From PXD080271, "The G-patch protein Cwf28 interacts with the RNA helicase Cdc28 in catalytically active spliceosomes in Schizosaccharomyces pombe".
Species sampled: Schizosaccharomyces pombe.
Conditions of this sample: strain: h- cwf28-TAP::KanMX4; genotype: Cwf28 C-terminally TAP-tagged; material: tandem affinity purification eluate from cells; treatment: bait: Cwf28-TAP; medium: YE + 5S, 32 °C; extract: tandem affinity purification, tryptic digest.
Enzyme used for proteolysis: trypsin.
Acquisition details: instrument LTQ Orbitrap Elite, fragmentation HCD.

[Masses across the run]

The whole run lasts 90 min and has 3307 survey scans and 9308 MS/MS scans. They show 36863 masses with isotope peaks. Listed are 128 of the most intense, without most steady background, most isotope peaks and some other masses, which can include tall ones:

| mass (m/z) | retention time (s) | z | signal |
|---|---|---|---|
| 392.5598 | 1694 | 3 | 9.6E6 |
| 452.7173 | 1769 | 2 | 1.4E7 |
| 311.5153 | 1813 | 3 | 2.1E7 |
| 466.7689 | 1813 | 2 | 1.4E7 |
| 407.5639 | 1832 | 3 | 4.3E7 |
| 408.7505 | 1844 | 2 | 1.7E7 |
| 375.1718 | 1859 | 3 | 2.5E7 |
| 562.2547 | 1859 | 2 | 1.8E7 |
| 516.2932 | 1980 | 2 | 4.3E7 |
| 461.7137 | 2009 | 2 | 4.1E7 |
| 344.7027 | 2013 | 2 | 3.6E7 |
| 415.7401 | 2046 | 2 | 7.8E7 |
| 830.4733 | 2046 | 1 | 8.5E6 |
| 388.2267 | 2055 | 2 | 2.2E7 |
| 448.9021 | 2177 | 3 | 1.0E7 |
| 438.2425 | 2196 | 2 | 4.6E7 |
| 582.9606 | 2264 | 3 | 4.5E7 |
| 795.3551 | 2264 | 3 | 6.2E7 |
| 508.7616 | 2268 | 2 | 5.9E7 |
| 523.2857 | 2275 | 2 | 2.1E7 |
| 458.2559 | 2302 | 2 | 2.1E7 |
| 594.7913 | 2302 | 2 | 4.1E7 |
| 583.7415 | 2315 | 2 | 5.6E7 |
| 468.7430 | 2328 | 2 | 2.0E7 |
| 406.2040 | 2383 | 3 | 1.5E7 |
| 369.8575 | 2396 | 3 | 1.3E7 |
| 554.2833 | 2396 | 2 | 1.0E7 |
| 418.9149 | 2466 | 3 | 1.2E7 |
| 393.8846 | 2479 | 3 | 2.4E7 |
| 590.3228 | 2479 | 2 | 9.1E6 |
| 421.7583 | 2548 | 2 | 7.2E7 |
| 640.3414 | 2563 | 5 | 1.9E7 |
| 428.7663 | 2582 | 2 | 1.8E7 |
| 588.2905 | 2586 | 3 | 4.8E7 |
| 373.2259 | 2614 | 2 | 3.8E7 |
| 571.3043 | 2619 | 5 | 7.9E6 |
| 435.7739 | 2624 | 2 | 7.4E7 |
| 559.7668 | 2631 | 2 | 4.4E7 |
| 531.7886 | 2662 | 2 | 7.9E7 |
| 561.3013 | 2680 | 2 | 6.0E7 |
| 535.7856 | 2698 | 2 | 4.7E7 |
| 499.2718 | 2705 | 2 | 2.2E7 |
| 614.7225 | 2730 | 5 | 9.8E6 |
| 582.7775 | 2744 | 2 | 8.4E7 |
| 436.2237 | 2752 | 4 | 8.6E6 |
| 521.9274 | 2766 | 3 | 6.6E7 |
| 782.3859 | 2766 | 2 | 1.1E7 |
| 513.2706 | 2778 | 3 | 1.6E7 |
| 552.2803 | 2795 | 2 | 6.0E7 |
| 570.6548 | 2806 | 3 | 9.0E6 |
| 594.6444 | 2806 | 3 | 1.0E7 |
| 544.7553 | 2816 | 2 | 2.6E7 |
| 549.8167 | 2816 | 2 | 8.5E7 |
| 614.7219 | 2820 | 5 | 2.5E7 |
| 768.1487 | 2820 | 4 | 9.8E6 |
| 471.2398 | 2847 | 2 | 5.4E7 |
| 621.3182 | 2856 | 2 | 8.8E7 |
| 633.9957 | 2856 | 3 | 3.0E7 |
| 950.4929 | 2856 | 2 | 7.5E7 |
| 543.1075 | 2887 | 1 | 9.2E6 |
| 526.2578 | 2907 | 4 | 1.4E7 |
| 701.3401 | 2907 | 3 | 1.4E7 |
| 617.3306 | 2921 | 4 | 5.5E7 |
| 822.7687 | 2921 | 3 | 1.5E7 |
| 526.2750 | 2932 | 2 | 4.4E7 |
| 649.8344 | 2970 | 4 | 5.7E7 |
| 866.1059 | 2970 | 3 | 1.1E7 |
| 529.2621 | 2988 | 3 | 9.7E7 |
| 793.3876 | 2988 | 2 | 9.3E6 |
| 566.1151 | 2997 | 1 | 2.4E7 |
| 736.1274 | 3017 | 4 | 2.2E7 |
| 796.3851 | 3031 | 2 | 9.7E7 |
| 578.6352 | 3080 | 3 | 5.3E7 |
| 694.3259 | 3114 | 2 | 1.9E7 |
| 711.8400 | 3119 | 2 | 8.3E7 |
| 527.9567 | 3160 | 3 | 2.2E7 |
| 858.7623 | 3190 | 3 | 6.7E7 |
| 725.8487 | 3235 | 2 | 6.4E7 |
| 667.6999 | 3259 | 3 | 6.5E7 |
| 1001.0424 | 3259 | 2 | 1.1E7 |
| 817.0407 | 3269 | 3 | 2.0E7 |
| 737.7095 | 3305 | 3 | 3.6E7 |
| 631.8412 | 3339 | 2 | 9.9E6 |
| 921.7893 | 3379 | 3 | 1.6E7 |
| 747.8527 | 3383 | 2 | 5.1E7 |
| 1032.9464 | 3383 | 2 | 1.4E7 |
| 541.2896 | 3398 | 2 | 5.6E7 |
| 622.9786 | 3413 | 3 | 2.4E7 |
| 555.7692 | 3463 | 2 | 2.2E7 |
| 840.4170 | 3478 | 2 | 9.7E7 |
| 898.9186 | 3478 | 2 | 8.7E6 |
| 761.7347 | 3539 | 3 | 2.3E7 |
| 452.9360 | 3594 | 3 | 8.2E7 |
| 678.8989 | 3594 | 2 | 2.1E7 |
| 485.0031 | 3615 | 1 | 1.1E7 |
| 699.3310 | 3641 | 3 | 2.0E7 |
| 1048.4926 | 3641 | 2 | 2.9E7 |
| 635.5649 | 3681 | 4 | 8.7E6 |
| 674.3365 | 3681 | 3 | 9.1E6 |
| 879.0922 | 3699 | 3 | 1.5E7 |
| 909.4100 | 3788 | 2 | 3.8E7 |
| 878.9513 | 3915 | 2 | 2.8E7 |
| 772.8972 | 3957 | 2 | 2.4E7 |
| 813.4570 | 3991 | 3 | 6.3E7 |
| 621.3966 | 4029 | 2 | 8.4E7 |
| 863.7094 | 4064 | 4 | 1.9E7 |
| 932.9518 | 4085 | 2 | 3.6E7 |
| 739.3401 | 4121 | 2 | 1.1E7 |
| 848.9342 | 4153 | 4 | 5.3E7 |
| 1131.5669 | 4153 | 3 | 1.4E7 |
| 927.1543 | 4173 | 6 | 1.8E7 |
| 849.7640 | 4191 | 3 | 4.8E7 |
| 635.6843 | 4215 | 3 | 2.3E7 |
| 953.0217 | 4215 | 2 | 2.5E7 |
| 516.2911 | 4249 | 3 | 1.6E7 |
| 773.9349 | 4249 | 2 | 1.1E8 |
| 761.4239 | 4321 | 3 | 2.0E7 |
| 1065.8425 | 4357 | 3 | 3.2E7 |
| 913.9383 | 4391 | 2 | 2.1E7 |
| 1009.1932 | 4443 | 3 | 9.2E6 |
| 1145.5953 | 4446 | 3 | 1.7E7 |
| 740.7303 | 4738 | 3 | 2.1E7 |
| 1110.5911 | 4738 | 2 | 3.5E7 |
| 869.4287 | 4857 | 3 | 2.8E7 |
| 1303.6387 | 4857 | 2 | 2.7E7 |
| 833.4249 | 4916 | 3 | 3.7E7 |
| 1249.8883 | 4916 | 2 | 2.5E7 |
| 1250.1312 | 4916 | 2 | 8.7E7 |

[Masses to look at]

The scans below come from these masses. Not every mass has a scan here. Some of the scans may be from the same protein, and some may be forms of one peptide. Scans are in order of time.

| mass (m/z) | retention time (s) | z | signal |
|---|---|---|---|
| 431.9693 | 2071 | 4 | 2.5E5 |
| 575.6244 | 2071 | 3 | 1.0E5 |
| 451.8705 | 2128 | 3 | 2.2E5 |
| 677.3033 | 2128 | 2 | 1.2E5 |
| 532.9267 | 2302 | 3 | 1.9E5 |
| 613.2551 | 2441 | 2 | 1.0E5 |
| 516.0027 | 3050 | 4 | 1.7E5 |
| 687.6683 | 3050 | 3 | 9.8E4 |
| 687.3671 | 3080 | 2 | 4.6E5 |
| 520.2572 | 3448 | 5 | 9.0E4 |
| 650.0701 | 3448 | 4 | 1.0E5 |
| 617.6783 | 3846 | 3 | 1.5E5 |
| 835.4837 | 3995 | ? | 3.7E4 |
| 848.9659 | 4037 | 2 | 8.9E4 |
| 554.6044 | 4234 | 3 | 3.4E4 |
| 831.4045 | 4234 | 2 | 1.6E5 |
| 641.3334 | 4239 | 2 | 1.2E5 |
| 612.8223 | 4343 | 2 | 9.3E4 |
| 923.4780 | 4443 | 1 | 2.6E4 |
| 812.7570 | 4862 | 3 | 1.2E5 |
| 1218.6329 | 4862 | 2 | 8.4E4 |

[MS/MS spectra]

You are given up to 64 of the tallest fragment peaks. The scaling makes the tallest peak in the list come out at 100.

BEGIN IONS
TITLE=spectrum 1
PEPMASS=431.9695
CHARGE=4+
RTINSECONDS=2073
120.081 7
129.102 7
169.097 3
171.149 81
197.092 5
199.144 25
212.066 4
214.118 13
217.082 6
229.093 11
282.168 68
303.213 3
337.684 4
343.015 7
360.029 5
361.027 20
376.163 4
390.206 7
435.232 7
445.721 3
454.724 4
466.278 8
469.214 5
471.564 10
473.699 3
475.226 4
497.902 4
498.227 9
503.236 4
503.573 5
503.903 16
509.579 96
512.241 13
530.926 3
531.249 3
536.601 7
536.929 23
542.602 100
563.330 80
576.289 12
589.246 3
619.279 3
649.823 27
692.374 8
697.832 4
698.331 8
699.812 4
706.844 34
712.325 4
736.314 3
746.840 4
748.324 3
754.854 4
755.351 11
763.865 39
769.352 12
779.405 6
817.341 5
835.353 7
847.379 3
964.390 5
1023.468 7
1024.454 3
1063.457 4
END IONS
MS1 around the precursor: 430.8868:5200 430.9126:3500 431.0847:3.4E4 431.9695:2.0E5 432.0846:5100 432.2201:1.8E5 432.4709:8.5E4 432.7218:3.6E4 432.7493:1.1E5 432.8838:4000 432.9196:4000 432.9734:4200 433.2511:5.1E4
Identified fragments:
m/z 303.213: y2 +RK
m/z 466.278: y3 +Y
m/z 563.330: y4 +P
m/z 282.168: y4^2
m/z 692.374: y5 +E
m/z 779.405: y6 +S
m/z 390.206: y6^2
m/z 454.724: y7^2 +E
m/z 1023.468: y8 +D
m/z 512.241: y8^2
m/z 576.289: y9^2 +K
m/z 649.823: y10^2 +F
m/z 706.844: y11^2 +N
m/z 471.564: y11^3
m/z 763.865: y12^2 +N
m/z 509.579: y12^3
m/z 542.602: y13^3 +V
m/z 199.144: b2 +VV
m/z 129.102: y1-H2O
m/z 337.684: y5-H2O^2
m/z 445.721: y7-H2O^2
m/z 503.236: y8-H2O^2
m/z 697.832: y11-H2O^2
m/z 698.331: y11-NH3^2
m/z 754.854: y12-H2O^2
m/z 755.351: y12-NH3^2
m/z 171.149: a2
m/z 214.118: internal VN
m/z 217.082: internal ES
m/z 229.093: internal NN
m/z 376.163: internal NNF
m/z 120.081: immonium F
Interpretation: VVNNFKDESEPYRK
How sure: 0.99
Also possible: -
Protein: U2 snRNP component prp10 (prp10, Q10178)

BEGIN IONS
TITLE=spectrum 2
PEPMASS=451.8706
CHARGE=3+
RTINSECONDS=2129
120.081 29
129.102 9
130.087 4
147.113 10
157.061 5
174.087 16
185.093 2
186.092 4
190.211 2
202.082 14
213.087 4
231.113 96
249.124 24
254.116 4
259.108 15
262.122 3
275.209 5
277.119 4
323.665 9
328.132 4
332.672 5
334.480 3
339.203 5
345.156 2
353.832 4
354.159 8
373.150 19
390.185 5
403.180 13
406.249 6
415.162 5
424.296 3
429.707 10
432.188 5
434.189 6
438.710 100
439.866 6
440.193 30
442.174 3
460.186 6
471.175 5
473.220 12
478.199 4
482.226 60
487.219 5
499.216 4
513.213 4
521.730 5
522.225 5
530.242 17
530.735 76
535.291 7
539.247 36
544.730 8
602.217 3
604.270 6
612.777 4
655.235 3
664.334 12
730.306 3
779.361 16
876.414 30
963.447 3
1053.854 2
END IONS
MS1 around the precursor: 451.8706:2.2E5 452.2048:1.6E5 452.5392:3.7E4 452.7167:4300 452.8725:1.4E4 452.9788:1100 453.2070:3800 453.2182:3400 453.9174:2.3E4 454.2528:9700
Identified fragments:
m/z 147.113: y1 +K
m/z 275.209: y2 +K
m/z 406.249: y3 +M
m/z 535.291: y4 +E
m/z 664.334: y5 +E
m/z 332.672: y5^2
m/z 779.361: y6 +D
m/z 390.185: y6^2
m/z 876.414: y7 +P
m/z 438.710: y7^2
m/z 963.447: y8 +S
m/z 482.226: y8^2
m/z 539.247: y9^2 +N
m/z 612.777: y10^2 +F
m/z 277.119: b2 +EF
m/z 478.199: b4 +NS
m/z 129.102: y1-H2O
m/z 130.087: y1-NH3
m/z 323.665: y5-H2O^2
m/z 429.707: y7-H2O^2
m/z 473.220: y8-H2O^2
m/z 530.242: y9-H2O^2
m/z 530.735: y9-NH3^2
m/z 604.270: y10-NH3^2
m/z 259.108: b2-H2O
m/z 373.150: b3-H2O
m/z 460.186: b4-H2O
m/z 249.124: a2
m/z 174.087: internal NS-CO
m/z 185.093: internal SP
m/z 202.082: internal NS
m/z 213.087: internal PD
m/z 471.175: internal PDEE
m/z 602.217: internal PDEEM
m/z 730.306: internal PDEEMK
m/z 120.081: immonium F
Interpretation: EFNSPDEEMKK
How sure: 0.99
Also possible: -
Protein: U2 snRNP component prp10 (prp10, Q10178)

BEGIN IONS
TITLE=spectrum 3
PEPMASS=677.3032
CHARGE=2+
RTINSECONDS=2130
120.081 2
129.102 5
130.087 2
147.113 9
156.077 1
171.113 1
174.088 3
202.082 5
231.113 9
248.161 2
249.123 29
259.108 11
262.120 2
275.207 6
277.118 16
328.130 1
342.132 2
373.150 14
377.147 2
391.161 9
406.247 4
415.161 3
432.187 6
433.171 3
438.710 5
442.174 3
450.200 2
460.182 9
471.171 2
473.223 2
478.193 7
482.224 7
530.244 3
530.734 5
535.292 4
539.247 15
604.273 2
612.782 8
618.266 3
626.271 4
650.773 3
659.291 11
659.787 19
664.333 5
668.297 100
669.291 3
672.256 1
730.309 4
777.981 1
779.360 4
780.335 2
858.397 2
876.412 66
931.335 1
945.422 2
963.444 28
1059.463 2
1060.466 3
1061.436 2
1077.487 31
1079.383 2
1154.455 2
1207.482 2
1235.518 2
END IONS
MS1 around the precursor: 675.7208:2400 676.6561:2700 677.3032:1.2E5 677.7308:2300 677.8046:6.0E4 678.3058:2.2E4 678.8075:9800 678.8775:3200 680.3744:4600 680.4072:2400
The same neutral mass as scan 2, at another charge and at about the same time. Recurring here: that scan's y5, y6, y7, y7^2, y8, y8^2, y9^2 and y10^2.
Identified fragments:
m/z 147.113: y1 +K
m/z 275.207: y2 +K
m/z 406.247: y3 +M
m/z 535.292: y4 +E
m/z 664.333: y5 +E
m/z 779.360: y6 +D
m/z 876.412: y7 +P
m/z 438.710: y7^2
m/z 963.444: y8 +S
m/z 482.224: y8^2
m/z 1077.487: y9 +N
m/z 539.247: y9^2
m/z 612.782: y10^2 +F
m/z 277.118: b2 +EF
m/z 391.161: b3 +N
m/z 478.193: b4 +S
m/z 1207.482: b10
m/z 129.102: y1-H2O
m/z 130.087: y1-NH3
m/z 858.397: y7-H2O
m/z 473.223: y8-H2O^2
m/z 1060.466: y9-NH3
m/z 530.244: y9-H2O^2
m/z 530.734: y9-NH3^2
m/z 604.273: y10-NH3^2
m/z 259.108: b2-H2O
m/z 373.150: b3-H2O
m/z 460.182: b4-H2O
m/z 672.256: b6-H2O
m/z 931.335: b8-NH3
m/z 249.123: a2
m/z 450.200: a4
m/z 668.297: precursor-H2O^2
m/z 174.088: internal NS-CO
m/z 202.082: internal NS
m/z 262.120: internal FN
m/z 342.132: internal PDE
m/z 471.171: internal PDEE
m/z 730.309: internal PDEEMK
m/z 120.081: immonium F
Interpretation: EFNSPDEEMKK
How sure: 0.99
Also possible: -
Protein: U2 snRNP component prp10 (prp10, Q10178)

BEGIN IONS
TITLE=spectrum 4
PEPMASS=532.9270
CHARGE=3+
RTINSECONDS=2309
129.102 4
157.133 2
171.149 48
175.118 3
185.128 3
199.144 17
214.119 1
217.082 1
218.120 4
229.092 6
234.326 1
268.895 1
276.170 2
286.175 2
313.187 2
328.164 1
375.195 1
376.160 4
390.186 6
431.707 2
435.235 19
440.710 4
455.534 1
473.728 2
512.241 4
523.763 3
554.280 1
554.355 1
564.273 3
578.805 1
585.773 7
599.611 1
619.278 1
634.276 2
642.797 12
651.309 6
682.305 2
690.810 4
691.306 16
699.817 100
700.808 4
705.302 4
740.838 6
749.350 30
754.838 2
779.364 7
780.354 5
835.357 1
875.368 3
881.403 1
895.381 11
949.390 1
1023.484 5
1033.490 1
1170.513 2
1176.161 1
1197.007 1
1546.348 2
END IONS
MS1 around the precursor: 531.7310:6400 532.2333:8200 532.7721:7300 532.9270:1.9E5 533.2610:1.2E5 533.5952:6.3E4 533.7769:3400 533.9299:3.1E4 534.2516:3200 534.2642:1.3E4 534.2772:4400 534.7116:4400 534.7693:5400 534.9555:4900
Against scan 1, the neutral mass is about 128.09 Da lighter. Shared peaks include that scan's b2. Moved by the same mass, divided by the ion's charge: scan 1's y2 to 175.118 (y1 here), y4 to 435.235 (y3 here), y4^2 to 218.120 (y3^2 here), y5 to 564.273 (y4 here), y6 to 651.309 (y5 here).
Identified fragments:
m/z 175.118: y1 +R
m/z 435.235: y3 +PY
m/z 218.120: y3^2
m/z 564.273: y4 +E
m/z 651.309: y5 +S
m/z 780.354: y6 +E
m/z 895.381: y7 +D
m/z 1023.484: y8 +K
m/z 512.241: y8^2
m/z 585.773: y9^2 +F
m/z 642.797: y10^2 +N
m/z 699.817: y11^2 +N
m/z 749.350: y12^2 +V
m/z 199.144: b2 +VV
m/z 313.187: b3 +N
m/z 473.728: b8^2
m/z 1033.490: b9 +S
m/z 634.276: y5-NH3
m/z 690.810: y11-H2O^2
m/z 691.306: y11-NH3^2
m/z 740.838: y12-NH3^2
m/z 171.149: a2
m/z 214.119: internal VN
m/z 217.082: internal ES
m/z 229.092: internal NN
m/z 276.170: internal FK
m/z 328.164: internal VNN
m/z 376.160: internal NNF
Interpretation: VVNNFKDESEPYR
How sure: 0.99
Also possible: -
Protein: U2 snRNP component prp10 (prp10, Q10178)

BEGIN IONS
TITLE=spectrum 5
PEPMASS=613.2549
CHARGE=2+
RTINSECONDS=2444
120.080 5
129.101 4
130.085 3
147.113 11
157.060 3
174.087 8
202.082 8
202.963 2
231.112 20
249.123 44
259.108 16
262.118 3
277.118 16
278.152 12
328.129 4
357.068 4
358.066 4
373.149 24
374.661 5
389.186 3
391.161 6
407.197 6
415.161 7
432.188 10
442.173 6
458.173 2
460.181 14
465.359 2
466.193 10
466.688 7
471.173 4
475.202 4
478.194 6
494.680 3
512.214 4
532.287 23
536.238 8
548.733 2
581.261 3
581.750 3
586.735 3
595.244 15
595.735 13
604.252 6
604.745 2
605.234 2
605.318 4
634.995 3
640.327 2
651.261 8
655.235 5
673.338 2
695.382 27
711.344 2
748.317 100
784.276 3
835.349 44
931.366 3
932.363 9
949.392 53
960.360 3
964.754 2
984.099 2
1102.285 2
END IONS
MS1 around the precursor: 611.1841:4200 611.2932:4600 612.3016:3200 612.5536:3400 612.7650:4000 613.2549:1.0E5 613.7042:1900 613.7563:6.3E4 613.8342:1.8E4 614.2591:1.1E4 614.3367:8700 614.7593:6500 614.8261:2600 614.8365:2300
Against scan 2, this peptide measures about 128.09 Da lighter. Recurring here: that scan's b2, b4 and y1. Moved by the same mass: that scan's y3 to 278.152 (y2 here), y4 to 407.197 (y3 here), y5 to 536.238 (y4 here), y6 to 651.261 (y5 here), y7 to 748.317 (y6 here).
Identified fragments:
m/z 147.113: y1 +K
m/z 278.152: y2 +M
m/z 407.197: y3 +E
m/z 536.238: y4 +E
m/z 651.261: y5 +D
m/z 748.317: y6 +P
m/z 374.661: y6^2
m/z 835.349: y7 +S
m/z 949.392: y8 +N
m/z 475.202: y8^2
m/z 548.733: y9^2 +F
m/z 277.118: b2 +EF
m/z 391.161: b3 +N
m/z 478.194: b4 +S
m/z 129.101: y1-H2O
m/z 130.085: y1-NH3
m/z 389.186: y3-H2O
m/z 932.363: y8-NH3
m/z 466.193: y8-H2O^2
m/z 466.688: y8-NH3^2
m/z 259.108: b2-H2O
m/z 373.149: b3-H2O
m/z 460.181: b4-H2O
m/z 249.123: a2
m/z 604.252: precursor-H2O^2
m/z 604.745: precursor-NH3^2
m/z 174.087: internal NS-CO
m/z 202.082: internal NS
m/z 262.118: internal FN
m/z 471.173: internal PDEE
m/z 120.080: immonium F
Interpretation: EFNSPDEEMK
How sure: 0.99
Also possible: -
Protein: U2 snRNP component prp10 (prp10, Q10178)

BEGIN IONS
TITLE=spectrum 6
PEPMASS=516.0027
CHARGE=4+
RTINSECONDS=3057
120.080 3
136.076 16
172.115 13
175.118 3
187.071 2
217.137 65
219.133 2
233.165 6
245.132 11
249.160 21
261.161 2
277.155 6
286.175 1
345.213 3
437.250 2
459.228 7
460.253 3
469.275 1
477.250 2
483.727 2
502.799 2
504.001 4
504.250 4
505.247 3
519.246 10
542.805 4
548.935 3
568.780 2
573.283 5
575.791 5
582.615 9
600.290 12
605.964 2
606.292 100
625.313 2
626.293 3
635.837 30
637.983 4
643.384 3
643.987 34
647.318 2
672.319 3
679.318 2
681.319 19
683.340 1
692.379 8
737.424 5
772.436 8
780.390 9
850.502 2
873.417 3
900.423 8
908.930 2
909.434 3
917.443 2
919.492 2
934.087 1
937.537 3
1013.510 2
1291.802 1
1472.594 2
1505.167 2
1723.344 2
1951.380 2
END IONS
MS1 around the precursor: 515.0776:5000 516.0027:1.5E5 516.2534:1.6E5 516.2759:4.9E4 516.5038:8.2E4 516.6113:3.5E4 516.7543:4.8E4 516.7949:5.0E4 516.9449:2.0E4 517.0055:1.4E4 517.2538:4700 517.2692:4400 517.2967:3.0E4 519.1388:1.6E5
Identified fragments:
m/z 175.118: y1 +R
m/z 437.250: y3 +YV
m/z 219.133: y3^2
m/z 681.319: y5 +DE
m/z 780.390: y6 +V
m/z 917.443: y7 +H
m/z 459.228: y7^2
m/z 573.283: y9^2 +ID
m/z 679.318: y11^2 +PD
m/z 505.247: y12^3 +R
m/z 548.935: y13^3 +M
m/z 873.417: y14^2 +T
m/z 582.615: y14^3
m/z 908.930: y15^2 +A
m/z 606.292: y15^3
m/z 643.987: y16^3 +I
m/z 245.132: b2 +MI
m/z 900.423: y7-NH3
m/z 217.137: a2
m/z 286.175: internal IAT
m/z 136.076: immonium Y
m/z 909.434: y15^2 isotope
Interpretation: MIATMRPDIDHVDEYVR
How sure: 0.99
Also possible: -
Protein: U2 snRNP component prp10 (prp10, Q10178)

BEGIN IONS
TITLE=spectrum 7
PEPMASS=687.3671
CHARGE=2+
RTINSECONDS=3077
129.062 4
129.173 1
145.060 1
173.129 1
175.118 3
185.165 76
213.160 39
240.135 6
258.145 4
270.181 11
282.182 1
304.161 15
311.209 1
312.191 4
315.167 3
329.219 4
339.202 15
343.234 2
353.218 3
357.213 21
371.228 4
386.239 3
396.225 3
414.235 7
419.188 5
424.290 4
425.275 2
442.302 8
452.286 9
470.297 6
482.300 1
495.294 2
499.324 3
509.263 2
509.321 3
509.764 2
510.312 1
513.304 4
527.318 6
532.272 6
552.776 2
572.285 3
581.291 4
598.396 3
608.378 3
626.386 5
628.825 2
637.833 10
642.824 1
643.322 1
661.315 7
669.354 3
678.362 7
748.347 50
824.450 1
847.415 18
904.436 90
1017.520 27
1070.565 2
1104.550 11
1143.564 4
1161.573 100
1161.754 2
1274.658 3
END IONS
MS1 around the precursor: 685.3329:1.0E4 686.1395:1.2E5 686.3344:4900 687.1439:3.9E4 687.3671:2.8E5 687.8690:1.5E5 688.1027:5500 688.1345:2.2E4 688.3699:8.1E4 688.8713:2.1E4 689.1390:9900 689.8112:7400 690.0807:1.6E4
Identified fragments:
m/z 175.118: y1 +R
m/z 304.161: y2 +E
m/z 419.188: y3 +D
m/z 532.272: y4 +I
m/z 661.315: y5 +E
m/z 748.347: y6 +S
m/z 847.415: y7 +V
m/z 904.436: y8 +G
m/z 1017.520: y9 +L
m/z 509.263: y9^2
m/z 1104.550: y10 +S
m/z 552.776: y10^2
m/z 1161.573: y11 +G
m/z 581.291: y11^2
m/z 1274.658: y12 +I
m/z 637.833: y12^2
m/z 213.160: b2 +VI
m/z 270.181: b3 +G
m/z 357.213: b4 +S
m/z 470.297: b5 +L
m/z 527.318: b6 +G
m/z 626.386: b7 +V
m/z 1070.565: b11
m/z 1143.564: y11-H2O
m/z 572.285: y11-H2O^2
m/z 628.825: y12-H2O^2
m/z 339.202: b4-H2O
m/z 452.286: b5-H2O
m/z 608.378: b7-H2O
m/z 824.450: b9-H2O
m/z 185.165: a2
m/z 329.219: a4
m/z 442.302: a5
m/z 499.324: a6
m/z 598.396: a7
m/z 678.362: precursor-H2O^2
m/z 145.060: internal GS
m/z 240.135: internal IGS-H2O
m/z 258.145: internal IGS
m/z 315.167: internal GSLG
m/z 371.228: internal IGSL
m/z 509.764: y9^2 isotope
Interpretation: VIGSLGVSEIDER
How sure: 0.99
Also possible: -
Protein: U2 snRNP component prp10 (prp10, Q10178)

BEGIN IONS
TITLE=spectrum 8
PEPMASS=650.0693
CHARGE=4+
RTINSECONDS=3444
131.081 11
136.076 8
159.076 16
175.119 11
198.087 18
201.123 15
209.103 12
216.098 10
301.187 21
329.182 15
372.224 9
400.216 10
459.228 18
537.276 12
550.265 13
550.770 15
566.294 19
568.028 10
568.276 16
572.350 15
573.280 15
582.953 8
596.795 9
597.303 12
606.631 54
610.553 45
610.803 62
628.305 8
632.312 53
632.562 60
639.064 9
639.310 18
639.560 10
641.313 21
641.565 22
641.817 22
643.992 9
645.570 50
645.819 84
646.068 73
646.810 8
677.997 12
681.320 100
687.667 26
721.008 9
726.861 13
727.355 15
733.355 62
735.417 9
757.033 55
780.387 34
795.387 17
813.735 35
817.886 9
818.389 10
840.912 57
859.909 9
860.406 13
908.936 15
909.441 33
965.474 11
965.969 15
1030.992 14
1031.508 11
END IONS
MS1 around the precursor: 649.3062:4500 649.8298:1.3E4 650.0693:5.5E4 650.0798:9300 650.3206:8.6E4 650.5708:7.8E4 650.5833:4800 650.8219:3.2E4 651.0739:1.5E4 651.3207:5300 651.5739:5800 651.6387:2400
Relative to scan 6, the neutral mass is about 536.27 Da heavier. The peaks in common include scan 6's y1, y5, y6, y7^2, y9^2, y15^2 and y16^3.
Identified fragments:
m/z 175.119: y1 +R
m/z 566.294: y4 +EYV
m/z 681.320: y5 +D
m/z 780.387: y6 +V
m/z 459.228: y7^2 +H
m/z 573.280: y9^2 +ID
m/z 908.936: y15^2
m/z 965.474: y16^2 +I
m/z 643.992: y16^3
m/z 1030.992: y17^2 +M
m/z 687.667: y17^3
m/z 733.355: y18^3 +H
m/z 757.033: y19^3 +A
m/z 813.735: y21^3 +GL
m/z 610.553: y21^4
m/z 632.312: y22^4 +S
m/z 159.076: b2 +AS
m/z 216.098: b3 +G
m/z 329.182: b4 +L
m/z 400.216: b5 +A
m/z 537.276: b6 +H
m/z 726.861: b14^2
m/z 840.912: b16^2 +ID
m/z 909.441: b17^2 +H
m/z 606.631: b17^3
m/z 677.997: b19^3 +VD
m/z 721.008: b20^3 +E
m/z 198.087: b3-H2O
m/z 131.081: a2
m/z 301.187: a4
m/z 372.224: a5
m/z 645.570: precursor-H2O^4
m/z 645.819: precursor-NH3^4
m/z 209.103: internal AH
m/z 136.076: immonium Y
m/z 610.803: y21^4 isotope
m/z 632.562: y22^4 isotope
m/z 646.068: precursor-NH3^4 isotope
m/z 965.969: y16^2 isotope
Interpretation: ASGLAHMIATMRPDIDHVDEYVR
How sure: 0.99
Also possible: -
Protein: U2 snRNP component prp10 (prp10, Q10178)

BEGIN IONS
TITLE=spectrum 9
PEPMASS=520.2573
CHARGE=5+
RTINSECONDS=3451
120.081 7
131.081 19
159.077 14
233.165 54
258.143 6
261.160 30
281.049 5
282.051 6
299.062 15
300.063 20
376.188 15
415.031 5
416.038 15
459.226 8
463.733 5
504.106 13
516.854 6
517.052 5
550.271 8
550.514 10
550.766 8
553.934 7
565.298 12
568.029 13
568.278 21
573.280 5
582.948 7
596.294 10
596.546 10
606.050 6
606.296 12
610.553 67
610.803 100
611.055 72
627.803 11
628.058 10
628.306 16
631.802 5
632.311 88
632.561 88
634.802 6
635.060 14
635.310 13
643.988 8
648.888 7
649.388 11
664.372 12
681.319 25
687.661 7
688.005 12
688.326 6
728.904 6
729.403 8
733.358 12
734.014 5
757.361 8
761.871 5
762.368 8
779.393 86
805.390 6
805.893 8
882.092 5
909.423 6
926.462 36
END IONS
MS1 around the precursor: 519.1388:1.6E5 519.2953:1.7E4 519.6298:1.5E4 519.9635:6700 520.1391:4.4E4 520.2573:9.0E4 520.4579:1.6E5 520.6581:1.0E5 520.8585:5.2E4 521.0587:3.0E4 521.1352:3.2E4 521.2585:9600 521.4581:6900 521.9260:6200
The same neutral mass as scan 8, at another charge and at about the same time. The peaks in common include scan 8's b2, y5, y7^2, y9^2, y16^3, y17^3 and y18^3.
Identified fragments:
m/z 681.319: y5
m/z 459.226: y7^2 +HV
m/z 573.280: y9^2 +ID
m/z 757.361: y12^2 +RPD
m/z 606.296: y15^3 +ATM
m/z 643.988: y16^3 +I
m/z 687.661: y17^3 +M
m/z 733.358: y18^3 +H
m/z 159.077: b2 +AS
m/z 762.368: y6-H2O
m/z 131.081: a2
m/z 516.854: precursor-NH3^5
m/z 517.052: precursor-NH3^5 isotope
Interpretation: ASGLAHMIATMRPDIDHVDEYVR
How sure: 0.90
Also possible: -
Protein: U2 snRNP component prp10 (prp10, Q10178)
Looks chimeric with: IFDVAAFEK/2 at m/z 520.28, with b2 261.160, b3 376.188, y5 565.298, y7 779.393, y8 926.462

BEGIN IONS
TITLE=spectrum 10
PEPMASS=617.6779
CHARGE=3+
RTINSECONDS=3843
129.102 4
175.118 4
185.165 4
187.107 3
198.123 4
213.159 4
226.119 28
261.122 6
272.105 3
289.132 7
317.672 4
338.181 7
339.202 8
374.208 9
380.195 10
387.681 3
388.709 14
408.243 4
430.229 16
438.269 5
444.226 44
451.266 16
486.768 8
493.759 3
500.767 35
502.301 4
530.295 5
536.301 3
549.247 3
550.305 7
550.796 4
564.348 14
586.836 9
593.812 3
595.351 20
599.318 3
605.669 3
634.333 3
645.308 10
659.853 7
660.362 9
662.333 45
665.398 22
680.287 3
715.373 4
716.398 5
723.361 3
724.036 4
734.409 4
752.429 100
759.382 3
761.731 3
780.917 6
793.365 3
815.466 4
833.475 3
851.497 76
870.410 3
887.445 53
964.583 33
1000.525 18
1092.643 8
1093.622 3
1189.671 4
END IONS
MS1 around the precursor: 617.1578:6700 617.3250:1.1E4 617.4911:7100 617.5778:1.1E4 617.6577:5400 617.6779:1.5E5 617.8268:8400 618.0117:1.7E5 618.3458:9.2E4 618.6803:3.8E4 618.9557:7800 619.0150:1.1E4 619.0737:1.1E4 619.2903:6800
Identified fragments:
m/z 175.118: y1 +R
m/z 338.181: y2 +Y
m/z 451.266: y3 +L
m/z 564.348: y4 +I
m/z 665.398: y5 +T
m/z 752.429: y6 +S
m/z 851.497: y7 +V
m/z 964.583: y8 +I
m/z 1092.643: y9 +Q
m/z 595.351: y10^2 +P
m/z 289.132: b2 +C(cam)K
m/z 549.247: b4 +PY
m/z 662.333: b5 +L
m/z 759.382: b6 +P
m/z 380.195: b6^2
m/z 887.445: b7 +Q
m/z 444.226: b7^2
m/z 1000.525: b8 +I
m/z 500.767: b8^2
m/z 550.305: b9^2 +V
m/z 593.812: b10^2 +S
m/z 734.409: y6-H2O
m/z 833.475: y7-H2O
m/z 586.836: y10-NH3^2
m/z 272.105: b2-NH3
m/z 645.308: b5-NH3
m/z 870.410: b7-NH3
m/z 634.333: a5
m/z 185.165: internal IV-CO
m/z 187.107: internal VS
m/z 198.123: internal PQ-CO
m/z 213.159: internal IV
m/z 226.119: internal PQ
m/z 261.122: internal PY
m/z 339.202: internal LPQ
m/z 374.208: internal PYL
m/z 438.269: internal PQIV
m/z 502.301: internal KPYL
m/z 599.318: internal PYLPQ
Interpretation: C(cam)KPYLPQIVSTILYR
How sure: 0.99
Also possible: -
Protein: U2 snRNP component prp10 (prp10, Q10178)

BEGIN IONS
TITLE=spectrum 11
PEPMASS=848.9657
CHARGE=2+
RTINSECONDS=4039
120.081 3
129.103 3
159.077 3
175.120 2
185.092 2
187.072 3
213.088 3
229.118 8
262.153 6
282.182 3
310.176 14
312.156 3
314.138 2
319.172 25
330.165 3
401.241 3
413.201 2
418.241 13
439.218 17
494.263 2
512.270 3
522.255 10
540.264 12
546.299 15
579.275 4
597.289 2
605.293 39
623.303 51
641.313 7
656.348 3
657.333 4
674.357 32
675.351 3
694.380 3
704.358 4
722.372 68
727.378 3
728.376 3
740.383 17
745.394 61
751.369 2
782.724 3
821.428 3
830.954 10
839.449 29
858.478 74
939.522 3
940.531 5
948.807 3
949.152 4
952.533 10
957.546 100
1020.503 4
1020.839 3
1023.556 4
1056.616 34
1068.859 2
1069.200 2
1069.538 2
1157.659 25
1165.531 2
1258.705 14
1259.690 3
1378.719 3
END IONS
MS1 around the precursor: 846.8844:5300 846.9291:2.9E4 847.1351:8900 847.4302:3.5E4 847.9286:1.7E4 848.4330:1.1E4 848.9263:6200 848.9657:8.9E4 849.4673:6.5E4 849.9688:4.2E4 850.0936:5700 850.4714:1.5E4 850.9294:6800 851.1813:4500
Identified fragments:
m/z 175.120: y1 +R
m/z 262.153: y2 +S
m/z 319.172: y3 +G
m/z 418.241: y4 +V
m/z 546.299: y5 +Q
m/z 674.357: y6 +Q
m/z 745.394: y7 +A
m/z 858.478: y8 +L
m/z 957.546: y9 +V
m/z 1056.616: y10 +V
m/z 1157.659: y11 +T
m/z 1258.705: y12 +T
m/z 694.380: y13^2 +E
m/z 310.176: b3 +(pyro)-QVV
m/z 439.218: b4 +E
m/z 540.264: b5 +T
m/z 641.313: b6 +T
m/z 740.383: b7 +V
m/z 839.449: b8 +V
m/z 952.533: b9 +L
m/z 656.348: y6-H2O
m/z 657.333: y6-NH3
m/z 727.378: y7-H2O
m/z 522.255: b5-H2O
m/z 623.303: b6-H2O
m/z 722.372: b7-H2O
m/z 282.182: a3
m/z 512.270: a5
m/z 229.118: internal VE
m/z 312.156: internal VET-H2O
m/z 330.165: internal VET
m/z 401.241: internal TTVV
Interpretation: (pyro)-QVVETTVVLAQQVGSR
How sure: 0.99
Also possible: -
Protein: U2 snRNP component prp10 (prp10, Q10178)

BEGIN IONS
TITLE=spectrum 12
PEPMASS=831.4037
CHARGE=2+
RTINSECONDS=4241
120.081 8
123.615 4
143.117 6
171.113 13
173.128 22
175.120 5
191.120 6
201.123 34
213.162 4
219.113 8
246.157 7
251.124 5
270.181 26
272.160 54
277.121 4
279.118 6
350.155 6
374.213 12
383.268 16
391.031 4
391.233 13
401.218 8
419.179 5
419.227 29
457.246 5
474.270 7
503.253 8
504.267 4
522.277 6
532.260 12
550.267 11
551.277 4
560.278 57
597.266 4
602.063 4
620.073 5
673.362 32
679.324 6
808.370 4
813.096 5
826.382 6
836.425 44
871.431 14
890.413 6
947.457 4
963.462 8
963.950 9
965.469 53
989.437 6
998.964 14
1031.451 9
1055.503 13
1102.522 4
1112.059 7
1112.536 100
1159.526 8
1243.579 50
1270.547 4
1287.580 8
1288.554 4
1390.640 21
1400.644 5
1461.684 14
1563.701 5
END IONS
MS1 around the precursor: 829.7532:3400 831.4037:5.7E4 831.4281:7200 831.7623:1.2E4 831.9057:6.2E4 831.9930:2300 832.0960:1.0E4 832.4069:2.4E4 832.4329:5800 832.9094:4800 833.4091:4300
Identified fragments:
m/z 175.120: y1 +R
m/z 246.157: y2 +A
m/z 374.213: y3 +Q
m/z 503.253: y4 +E
m/z 560.278: y5 +G
m/z 673.362: y6 +I
m/z 836.425: y7 +Y
m/z 965.469: y8 +E
m/z 1112.536: y9 +F
m/z 1243.579: y10 +M
m/z 1390.640: y11 +F
m/z 1461.684: y12 +A
m/z 201.123: b2 +SL
m/z 272.160: b3 +A
m/z 419.227: b4 +F
m/z 550.267: b5 +M
m/z 826.382: b7 +FE
m/z 989.437: b8 +Y
m/z 1102.522: b9 +I
m/z 947.457: y8-H2O
m/z 401.218: b4-H2O
m/z 532.260: b5-H2O
m/z 679.324: b6-H2O
m/z 808.370: b7-H2O
m/z 173.128: a2
m/z 391.233: a4
m/z 522.277: a5
m/z 191.120: internal AF-CO
m/z 219.113: internal AF
m/z 279.118: internal FM
m/z 350.155: internal AFM
m/z 120.081: immonium F
Interpretation: SLAFMFEYIGEQAR
How sure: 0.99
Also possible: -
Protein: U2 snRNP component prp10 (prp10, Q10178)
Looks chimeric with: GLVLIAFSQYLQQC(cam)PFDEHVK/3 at m/z 831.43, with b2 171.113, b3 270.181, b4 383.268, y7 871.431, y9 1159.526, y10 1287.580

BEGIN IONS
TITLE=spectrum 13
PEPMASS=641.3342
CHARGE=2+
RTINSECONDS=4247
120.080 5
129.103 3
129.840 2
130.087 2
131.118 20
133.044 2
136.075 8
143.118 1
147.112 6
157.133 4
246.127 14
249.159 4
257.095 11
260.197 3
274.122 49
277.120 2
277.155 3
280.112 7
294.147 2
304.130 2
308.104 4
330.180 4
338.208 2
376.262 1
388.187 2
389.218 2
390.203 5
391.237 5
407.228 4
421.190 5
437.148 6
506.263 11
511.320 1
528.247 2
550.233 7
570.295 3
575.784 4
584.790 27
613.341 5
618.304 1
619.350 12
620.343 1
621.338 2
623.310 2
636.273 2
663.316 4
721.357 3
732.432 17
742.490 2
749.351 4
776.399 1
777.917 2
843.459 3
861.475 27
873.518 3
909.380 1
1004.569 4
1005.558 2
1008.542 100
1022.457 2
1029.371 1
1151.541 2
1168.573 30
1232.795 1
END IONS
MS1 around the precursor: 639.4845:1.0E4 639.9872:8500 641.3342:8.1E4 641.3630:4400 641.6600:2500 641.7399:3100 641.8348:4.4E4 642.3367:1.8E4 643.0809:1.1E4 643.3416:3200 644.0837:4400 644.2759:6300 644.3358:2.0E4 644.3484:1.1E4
Identified fragments:
m/z 147.112: y1 +K
m/z 260.197: y2 +L
m/z 391.237: y3 +M
m/z 506.263: y4 +D
m/z 619.350: y5 +I
m/z 732.432: y6 +L
m/z 861.475: y7 +E
m/z 1008.542: y8 +F
m/z 1168.573: y9 +C(cam)
m/z 584.790: y9^2
m/z 274.122: b2 +IC(cam)
m/z 421.190: b3 +F
m/z 550.233: b4 +E
m/z 663.316: b5 +L
m/z 776.399: b6 +I
m/z 129.103: y1-H2O
m/z 130.087: y1-NH3
m/z 843.459: y7-H2O
m/z 1151.541: y9-NH3
m/z 575.784: y9-H2O^2
m/z 246.127: a2
m/z 277.120: internal FE
m/z 280.112: internal C(cam)F-CO
m/z 308.104: internal C(cam)F
m/z 390.203: internal FEL
m/z 437.148: internal C(cam)FE
m/z 120.080: immonium F
m/z 133.044: immonium C(cam)
Interpretation: IC(cam)FELIDMLK
How sure: 0.99
Also possible: -
Protein: U2 snRNP component prp10 (prp10, Q10178)

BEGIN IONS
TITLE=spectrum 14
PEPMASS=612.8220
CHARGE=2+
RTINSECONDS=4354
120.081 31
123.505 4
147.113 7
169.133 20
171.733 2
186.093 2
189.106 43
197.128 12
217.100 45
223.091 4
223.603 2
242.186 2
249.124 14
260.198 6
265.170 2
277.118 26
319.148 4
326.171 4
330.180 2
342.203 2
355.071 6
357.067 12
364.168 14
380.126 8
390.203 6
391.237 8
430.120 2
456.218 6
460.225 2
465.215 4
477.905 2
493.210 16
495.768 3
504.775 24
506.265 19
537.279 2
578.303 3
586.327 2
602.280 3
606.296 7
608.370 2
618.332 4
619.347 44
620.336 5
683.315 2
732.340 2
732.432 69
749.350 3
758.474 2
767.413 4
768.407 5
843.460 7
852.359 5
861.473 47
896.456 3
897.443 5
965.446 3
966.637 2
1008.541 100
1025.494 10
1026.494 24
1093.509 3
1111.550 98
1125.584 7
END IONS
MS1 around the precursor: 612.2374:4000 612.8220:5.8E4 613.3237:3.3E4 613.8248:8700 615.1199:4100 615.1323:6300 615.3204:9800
Compared with scan 13, the neutral mass is about 57.02 Da lighter. The peaks in common include scan 13's y1, y2, y3, y4, y5, y6, y7 and y8. Shifted by that mass: that scan's b2 to 217.100, b3 to 364.168, b4 to 493.210, b5 to 606.296, y9 to 1111.550.
Identified fragments:
m/z 147.113: y1 +K
m/z 260.198: y2 +L
m/z 391.237: y3 +M
m/z 506.265: y4 +D
m/z 619.347: y5 +I
m/z 732.432: y6 +L
m/z 861.473: y7 +E
m/z 1008.541: y8 +F
m/z 504.775: y8^2
m/z 1111.550: y9 +C
m/z 217.100: b2 +IC
m/z 364.168: b3 +F
m/z 493.210: b4 +E
m/z 606.296: b5 +L
m/z 965.446: b8 +IDM
m/z 242.186: y2-H2O
m/z 843.460: y7-H2O
m/z 495.768: y8-H2O^2
m/z 189.106: a2
m/z 465.215: a4
m/z 578.303: a5
m/z 249.124: internal FE-CO
m/z 277.118: internal FE
m/z 342.203: internal LID
m/z 380.126: internal CFE
m/z 390.203: internal FEL
m/z 120.081: immonium F
Interpretation: ICFELIDMLK
How sure: 0.99
Also possible: -
Protein: U2 snRNP component prp10 (prp10, Q10178)

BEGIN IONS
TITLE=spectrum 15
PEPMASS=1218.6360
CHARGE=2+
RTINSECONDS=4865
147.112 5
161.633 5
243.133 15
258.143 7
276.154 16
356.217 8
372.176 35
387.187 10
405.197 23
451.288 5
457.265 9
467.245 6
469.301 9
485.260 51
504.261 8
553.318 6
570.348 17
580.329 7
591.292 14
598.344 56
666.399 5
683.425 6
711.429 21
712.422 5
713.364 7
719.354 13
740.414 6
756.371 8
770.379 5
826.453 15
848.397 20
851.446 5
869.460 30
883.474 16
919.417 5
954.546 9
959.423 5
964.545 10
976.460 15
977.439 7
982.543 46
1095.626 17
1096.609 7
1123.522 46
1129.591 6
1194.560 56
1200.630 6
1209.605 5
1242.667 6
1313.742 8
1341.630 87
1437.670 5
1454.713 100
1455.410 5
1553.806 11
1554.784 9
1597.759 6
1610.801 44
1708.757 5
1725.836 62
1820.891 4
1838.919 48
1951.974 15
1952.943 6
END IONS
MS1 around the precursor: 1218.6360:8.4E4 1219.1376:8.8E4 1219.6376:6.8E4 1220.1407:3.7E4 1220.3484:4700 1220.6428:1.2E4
Identified fragments:
m/z 147.112: y1 +K
m/z 276.154: y2 +E
m/z 405.197: y3 +E
m/z 504.261: y4 +V
m/z 591.292: y5 +S
m/z 719.354: y6 +Q
m/z 848.397: y7 +E
m/z 976.460: y8 +Q
m/z 1123.522: y9 +F
m/z 1194.560: y10 +A
m/z 1341.630: y11 +F
m/z 1454.713: y12 +L
m/z 1610.801: y14 +GV
m/z 1725.836: y15 +D
m/z 1838.919: y16 +L
m/z 243.133: b2 +LE
m/z 372.176: b3 +E
m/z 485.260: b4 +L
m/z 598.344: b5 +L
m/z 711.429: b6 +L
m/z 826.453: b7 +D
m/z 883.474: b8 +G
m/z 982.543: b9 +V
m/z 1095.626: b10 +L
m/z 1313.742: b12 +FA
m/z 258.143: y2-H2O
m/z 387.187: y3-H2O
m/z 959.423: y8-NH3
m/z 1820.891: y16-H2O
m/z 467.245: b4-H2O
m/z 580.329: b5-H2O
m/z 457.265: a4
m/z 570.348: a5
m/z 954.546: a9
m/z 356.217: internal ELL
m/z 469.301: internal ELLL
Interpretation: LEELLLDGVLFAFQEQSVEEK
How sure: 0.99
Also possible: -
Protein: U2 snRNP component prp10 (prp10, Q10178)

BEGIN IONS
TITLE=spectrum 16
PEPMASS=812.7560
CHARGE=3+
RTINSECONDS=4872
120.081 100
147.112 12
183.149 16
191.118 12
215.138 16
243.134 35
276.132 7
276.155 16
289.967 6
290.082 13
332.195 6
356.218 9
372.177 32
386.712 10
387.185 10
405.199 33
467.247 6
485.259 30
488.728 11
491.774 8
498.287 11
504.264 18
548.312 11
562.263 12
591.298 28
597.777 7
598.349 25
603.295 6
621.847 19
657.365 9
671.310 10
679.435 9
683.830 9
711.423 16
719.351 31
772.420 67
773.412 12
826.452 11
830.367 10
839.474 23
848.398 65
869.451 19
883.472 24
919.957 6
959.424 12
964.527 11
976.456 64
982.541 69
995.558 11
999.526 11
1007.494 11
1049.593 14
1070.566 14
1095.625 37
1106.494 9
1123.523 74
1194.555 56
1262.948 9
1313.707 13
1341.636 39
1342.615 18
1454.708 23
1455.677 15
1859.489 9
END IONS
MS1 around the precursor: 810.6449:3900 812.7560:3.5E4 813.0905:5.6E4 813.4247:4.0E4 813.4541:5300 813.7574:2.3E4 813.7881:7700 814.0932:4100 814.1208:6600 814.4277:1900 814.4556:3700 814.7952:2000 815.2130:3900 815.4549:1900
Same neutral mass as scan 15, in a different charge state and at about the same time. Recurring here: scan 15's y5, y6, y7, y8, y9, y10, y11 and y12.
Identified fragments:
m/z 147.112: y1 +K
m/z 276.155: y2 +E
m/z 405.199: y3 +E
m/z 504.264: y4 +V
m/z 591.298: y5 +S
m/z 719.351: y6 +Q
m/z 848.398: y7 +E
m/z 976.456: y8 +Q
m/z 488.728: y8^2
m/z 1123.523: y9 +F
m/z 562.263: y9^2
m/z 1194.555: y10 +A
m/z 597.777: y10^2
m/z 1341.636: y11 +F
m/z 671.310: y11^2
m/z 1454.708: y12 +L
m/z 919.957: y16^2
m/z 243.134: b2 +LE
m/z 372.177: b3 +E
m/z 485.259: b4 +L
m/z 598.349: b5 +L
m/z 711.423: b6 +L
m/z 826.452: b7 +D
m/z 883.472: b8 +G
m/z 982.541: b9 +V
m/z 1095.625: b10 +L
m/z 387.185: y3-H2O
m/z 959.424: y8-NH3
m/z 1106.494: y9-NH3
m/z 467.247: b4-H2O
m/z 964.527: b9-H2O
m/z 215.138: a2
m/z 276.132: internal FQ
m/z 332.195: internal LFA
m/z 356.218: internal ELL
m/z 120.081: immonium F
Interpretation: LEELLLDGVLFAFQEQSVEEK
How sure: 0.99
Also possible: -
Protein: U2 snRNP component prp10 (prp10, Q10178)

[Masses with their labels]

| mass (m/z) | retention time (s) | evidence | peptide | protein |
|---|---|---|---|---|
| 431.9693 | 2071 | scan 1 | VVNNFKDESEPYRK | prp10 |
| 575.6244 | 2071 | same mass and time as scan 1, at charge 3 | VVNNFKDESEPYRK | prp10 |
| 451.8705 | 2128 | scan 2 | EFNSPDEEMKK | prp10 |
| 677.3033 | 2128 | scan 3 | EFNSPDEEMKK | prp10 |
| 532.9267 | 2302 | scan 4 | VVNNFKDESEPYR | prp10 |
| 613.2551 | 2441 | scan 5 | EFNSPDEEMK | prp10 |
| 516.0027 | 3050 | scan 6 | MIATMRPDIDHVDEYVR | prp10 |
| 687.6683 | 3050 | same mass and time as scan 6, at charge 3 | MIATMRPDIDHVDEYVR | prp10 |
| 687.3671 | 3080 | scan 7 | VIGSLGVSEIDER | prp10 |
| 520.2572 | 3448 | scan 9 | ASGLAHMIATMRPDIDHVDEYVR | prp10 |
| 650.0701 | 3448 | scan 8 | ASGLAHMIATMRPDIDHVDEYVR | prp10 |
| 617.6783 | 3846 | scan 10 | C(cam)KPYLPQIVSTILYR | prp10 |
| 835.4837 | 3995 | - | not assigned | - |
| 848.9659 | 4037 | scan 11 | (pyro)-QVVETTVVLAQQVGSR | prp10 |
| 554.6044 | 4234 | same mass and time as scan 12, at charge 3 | SLAFMFEYIGEQAR | prp10 |
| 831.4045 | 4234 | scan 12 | SLAFMFEYIGEQAR | prp10 |
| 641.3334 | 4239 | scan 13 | IC(cam)FELIDMLK | prp10 |
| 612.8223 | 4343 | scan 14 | ICFELIDMLK | prp10 |
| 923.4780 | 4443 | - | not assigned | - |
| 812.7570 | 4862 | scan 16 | LEELLLDGVLFAFQEQSVEEK | prp10 |
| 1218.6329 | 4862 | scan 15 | LEELLLDGVLFAFQEQSVEEK | prp10 |

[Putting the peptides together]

- Scans 1, 2, 3, 4, 5, 6, 7, 8, 9, 10, 11, 12, 13, 14, 15 and 16: 12 peptides of U2 snRNP component prp10 (prp10, Q10178). These scans cover residues 504-526, 677-687, 733-748, 754-767, 776-809, 826-840, 959-968 and 1051-1064 of its 1205 residues.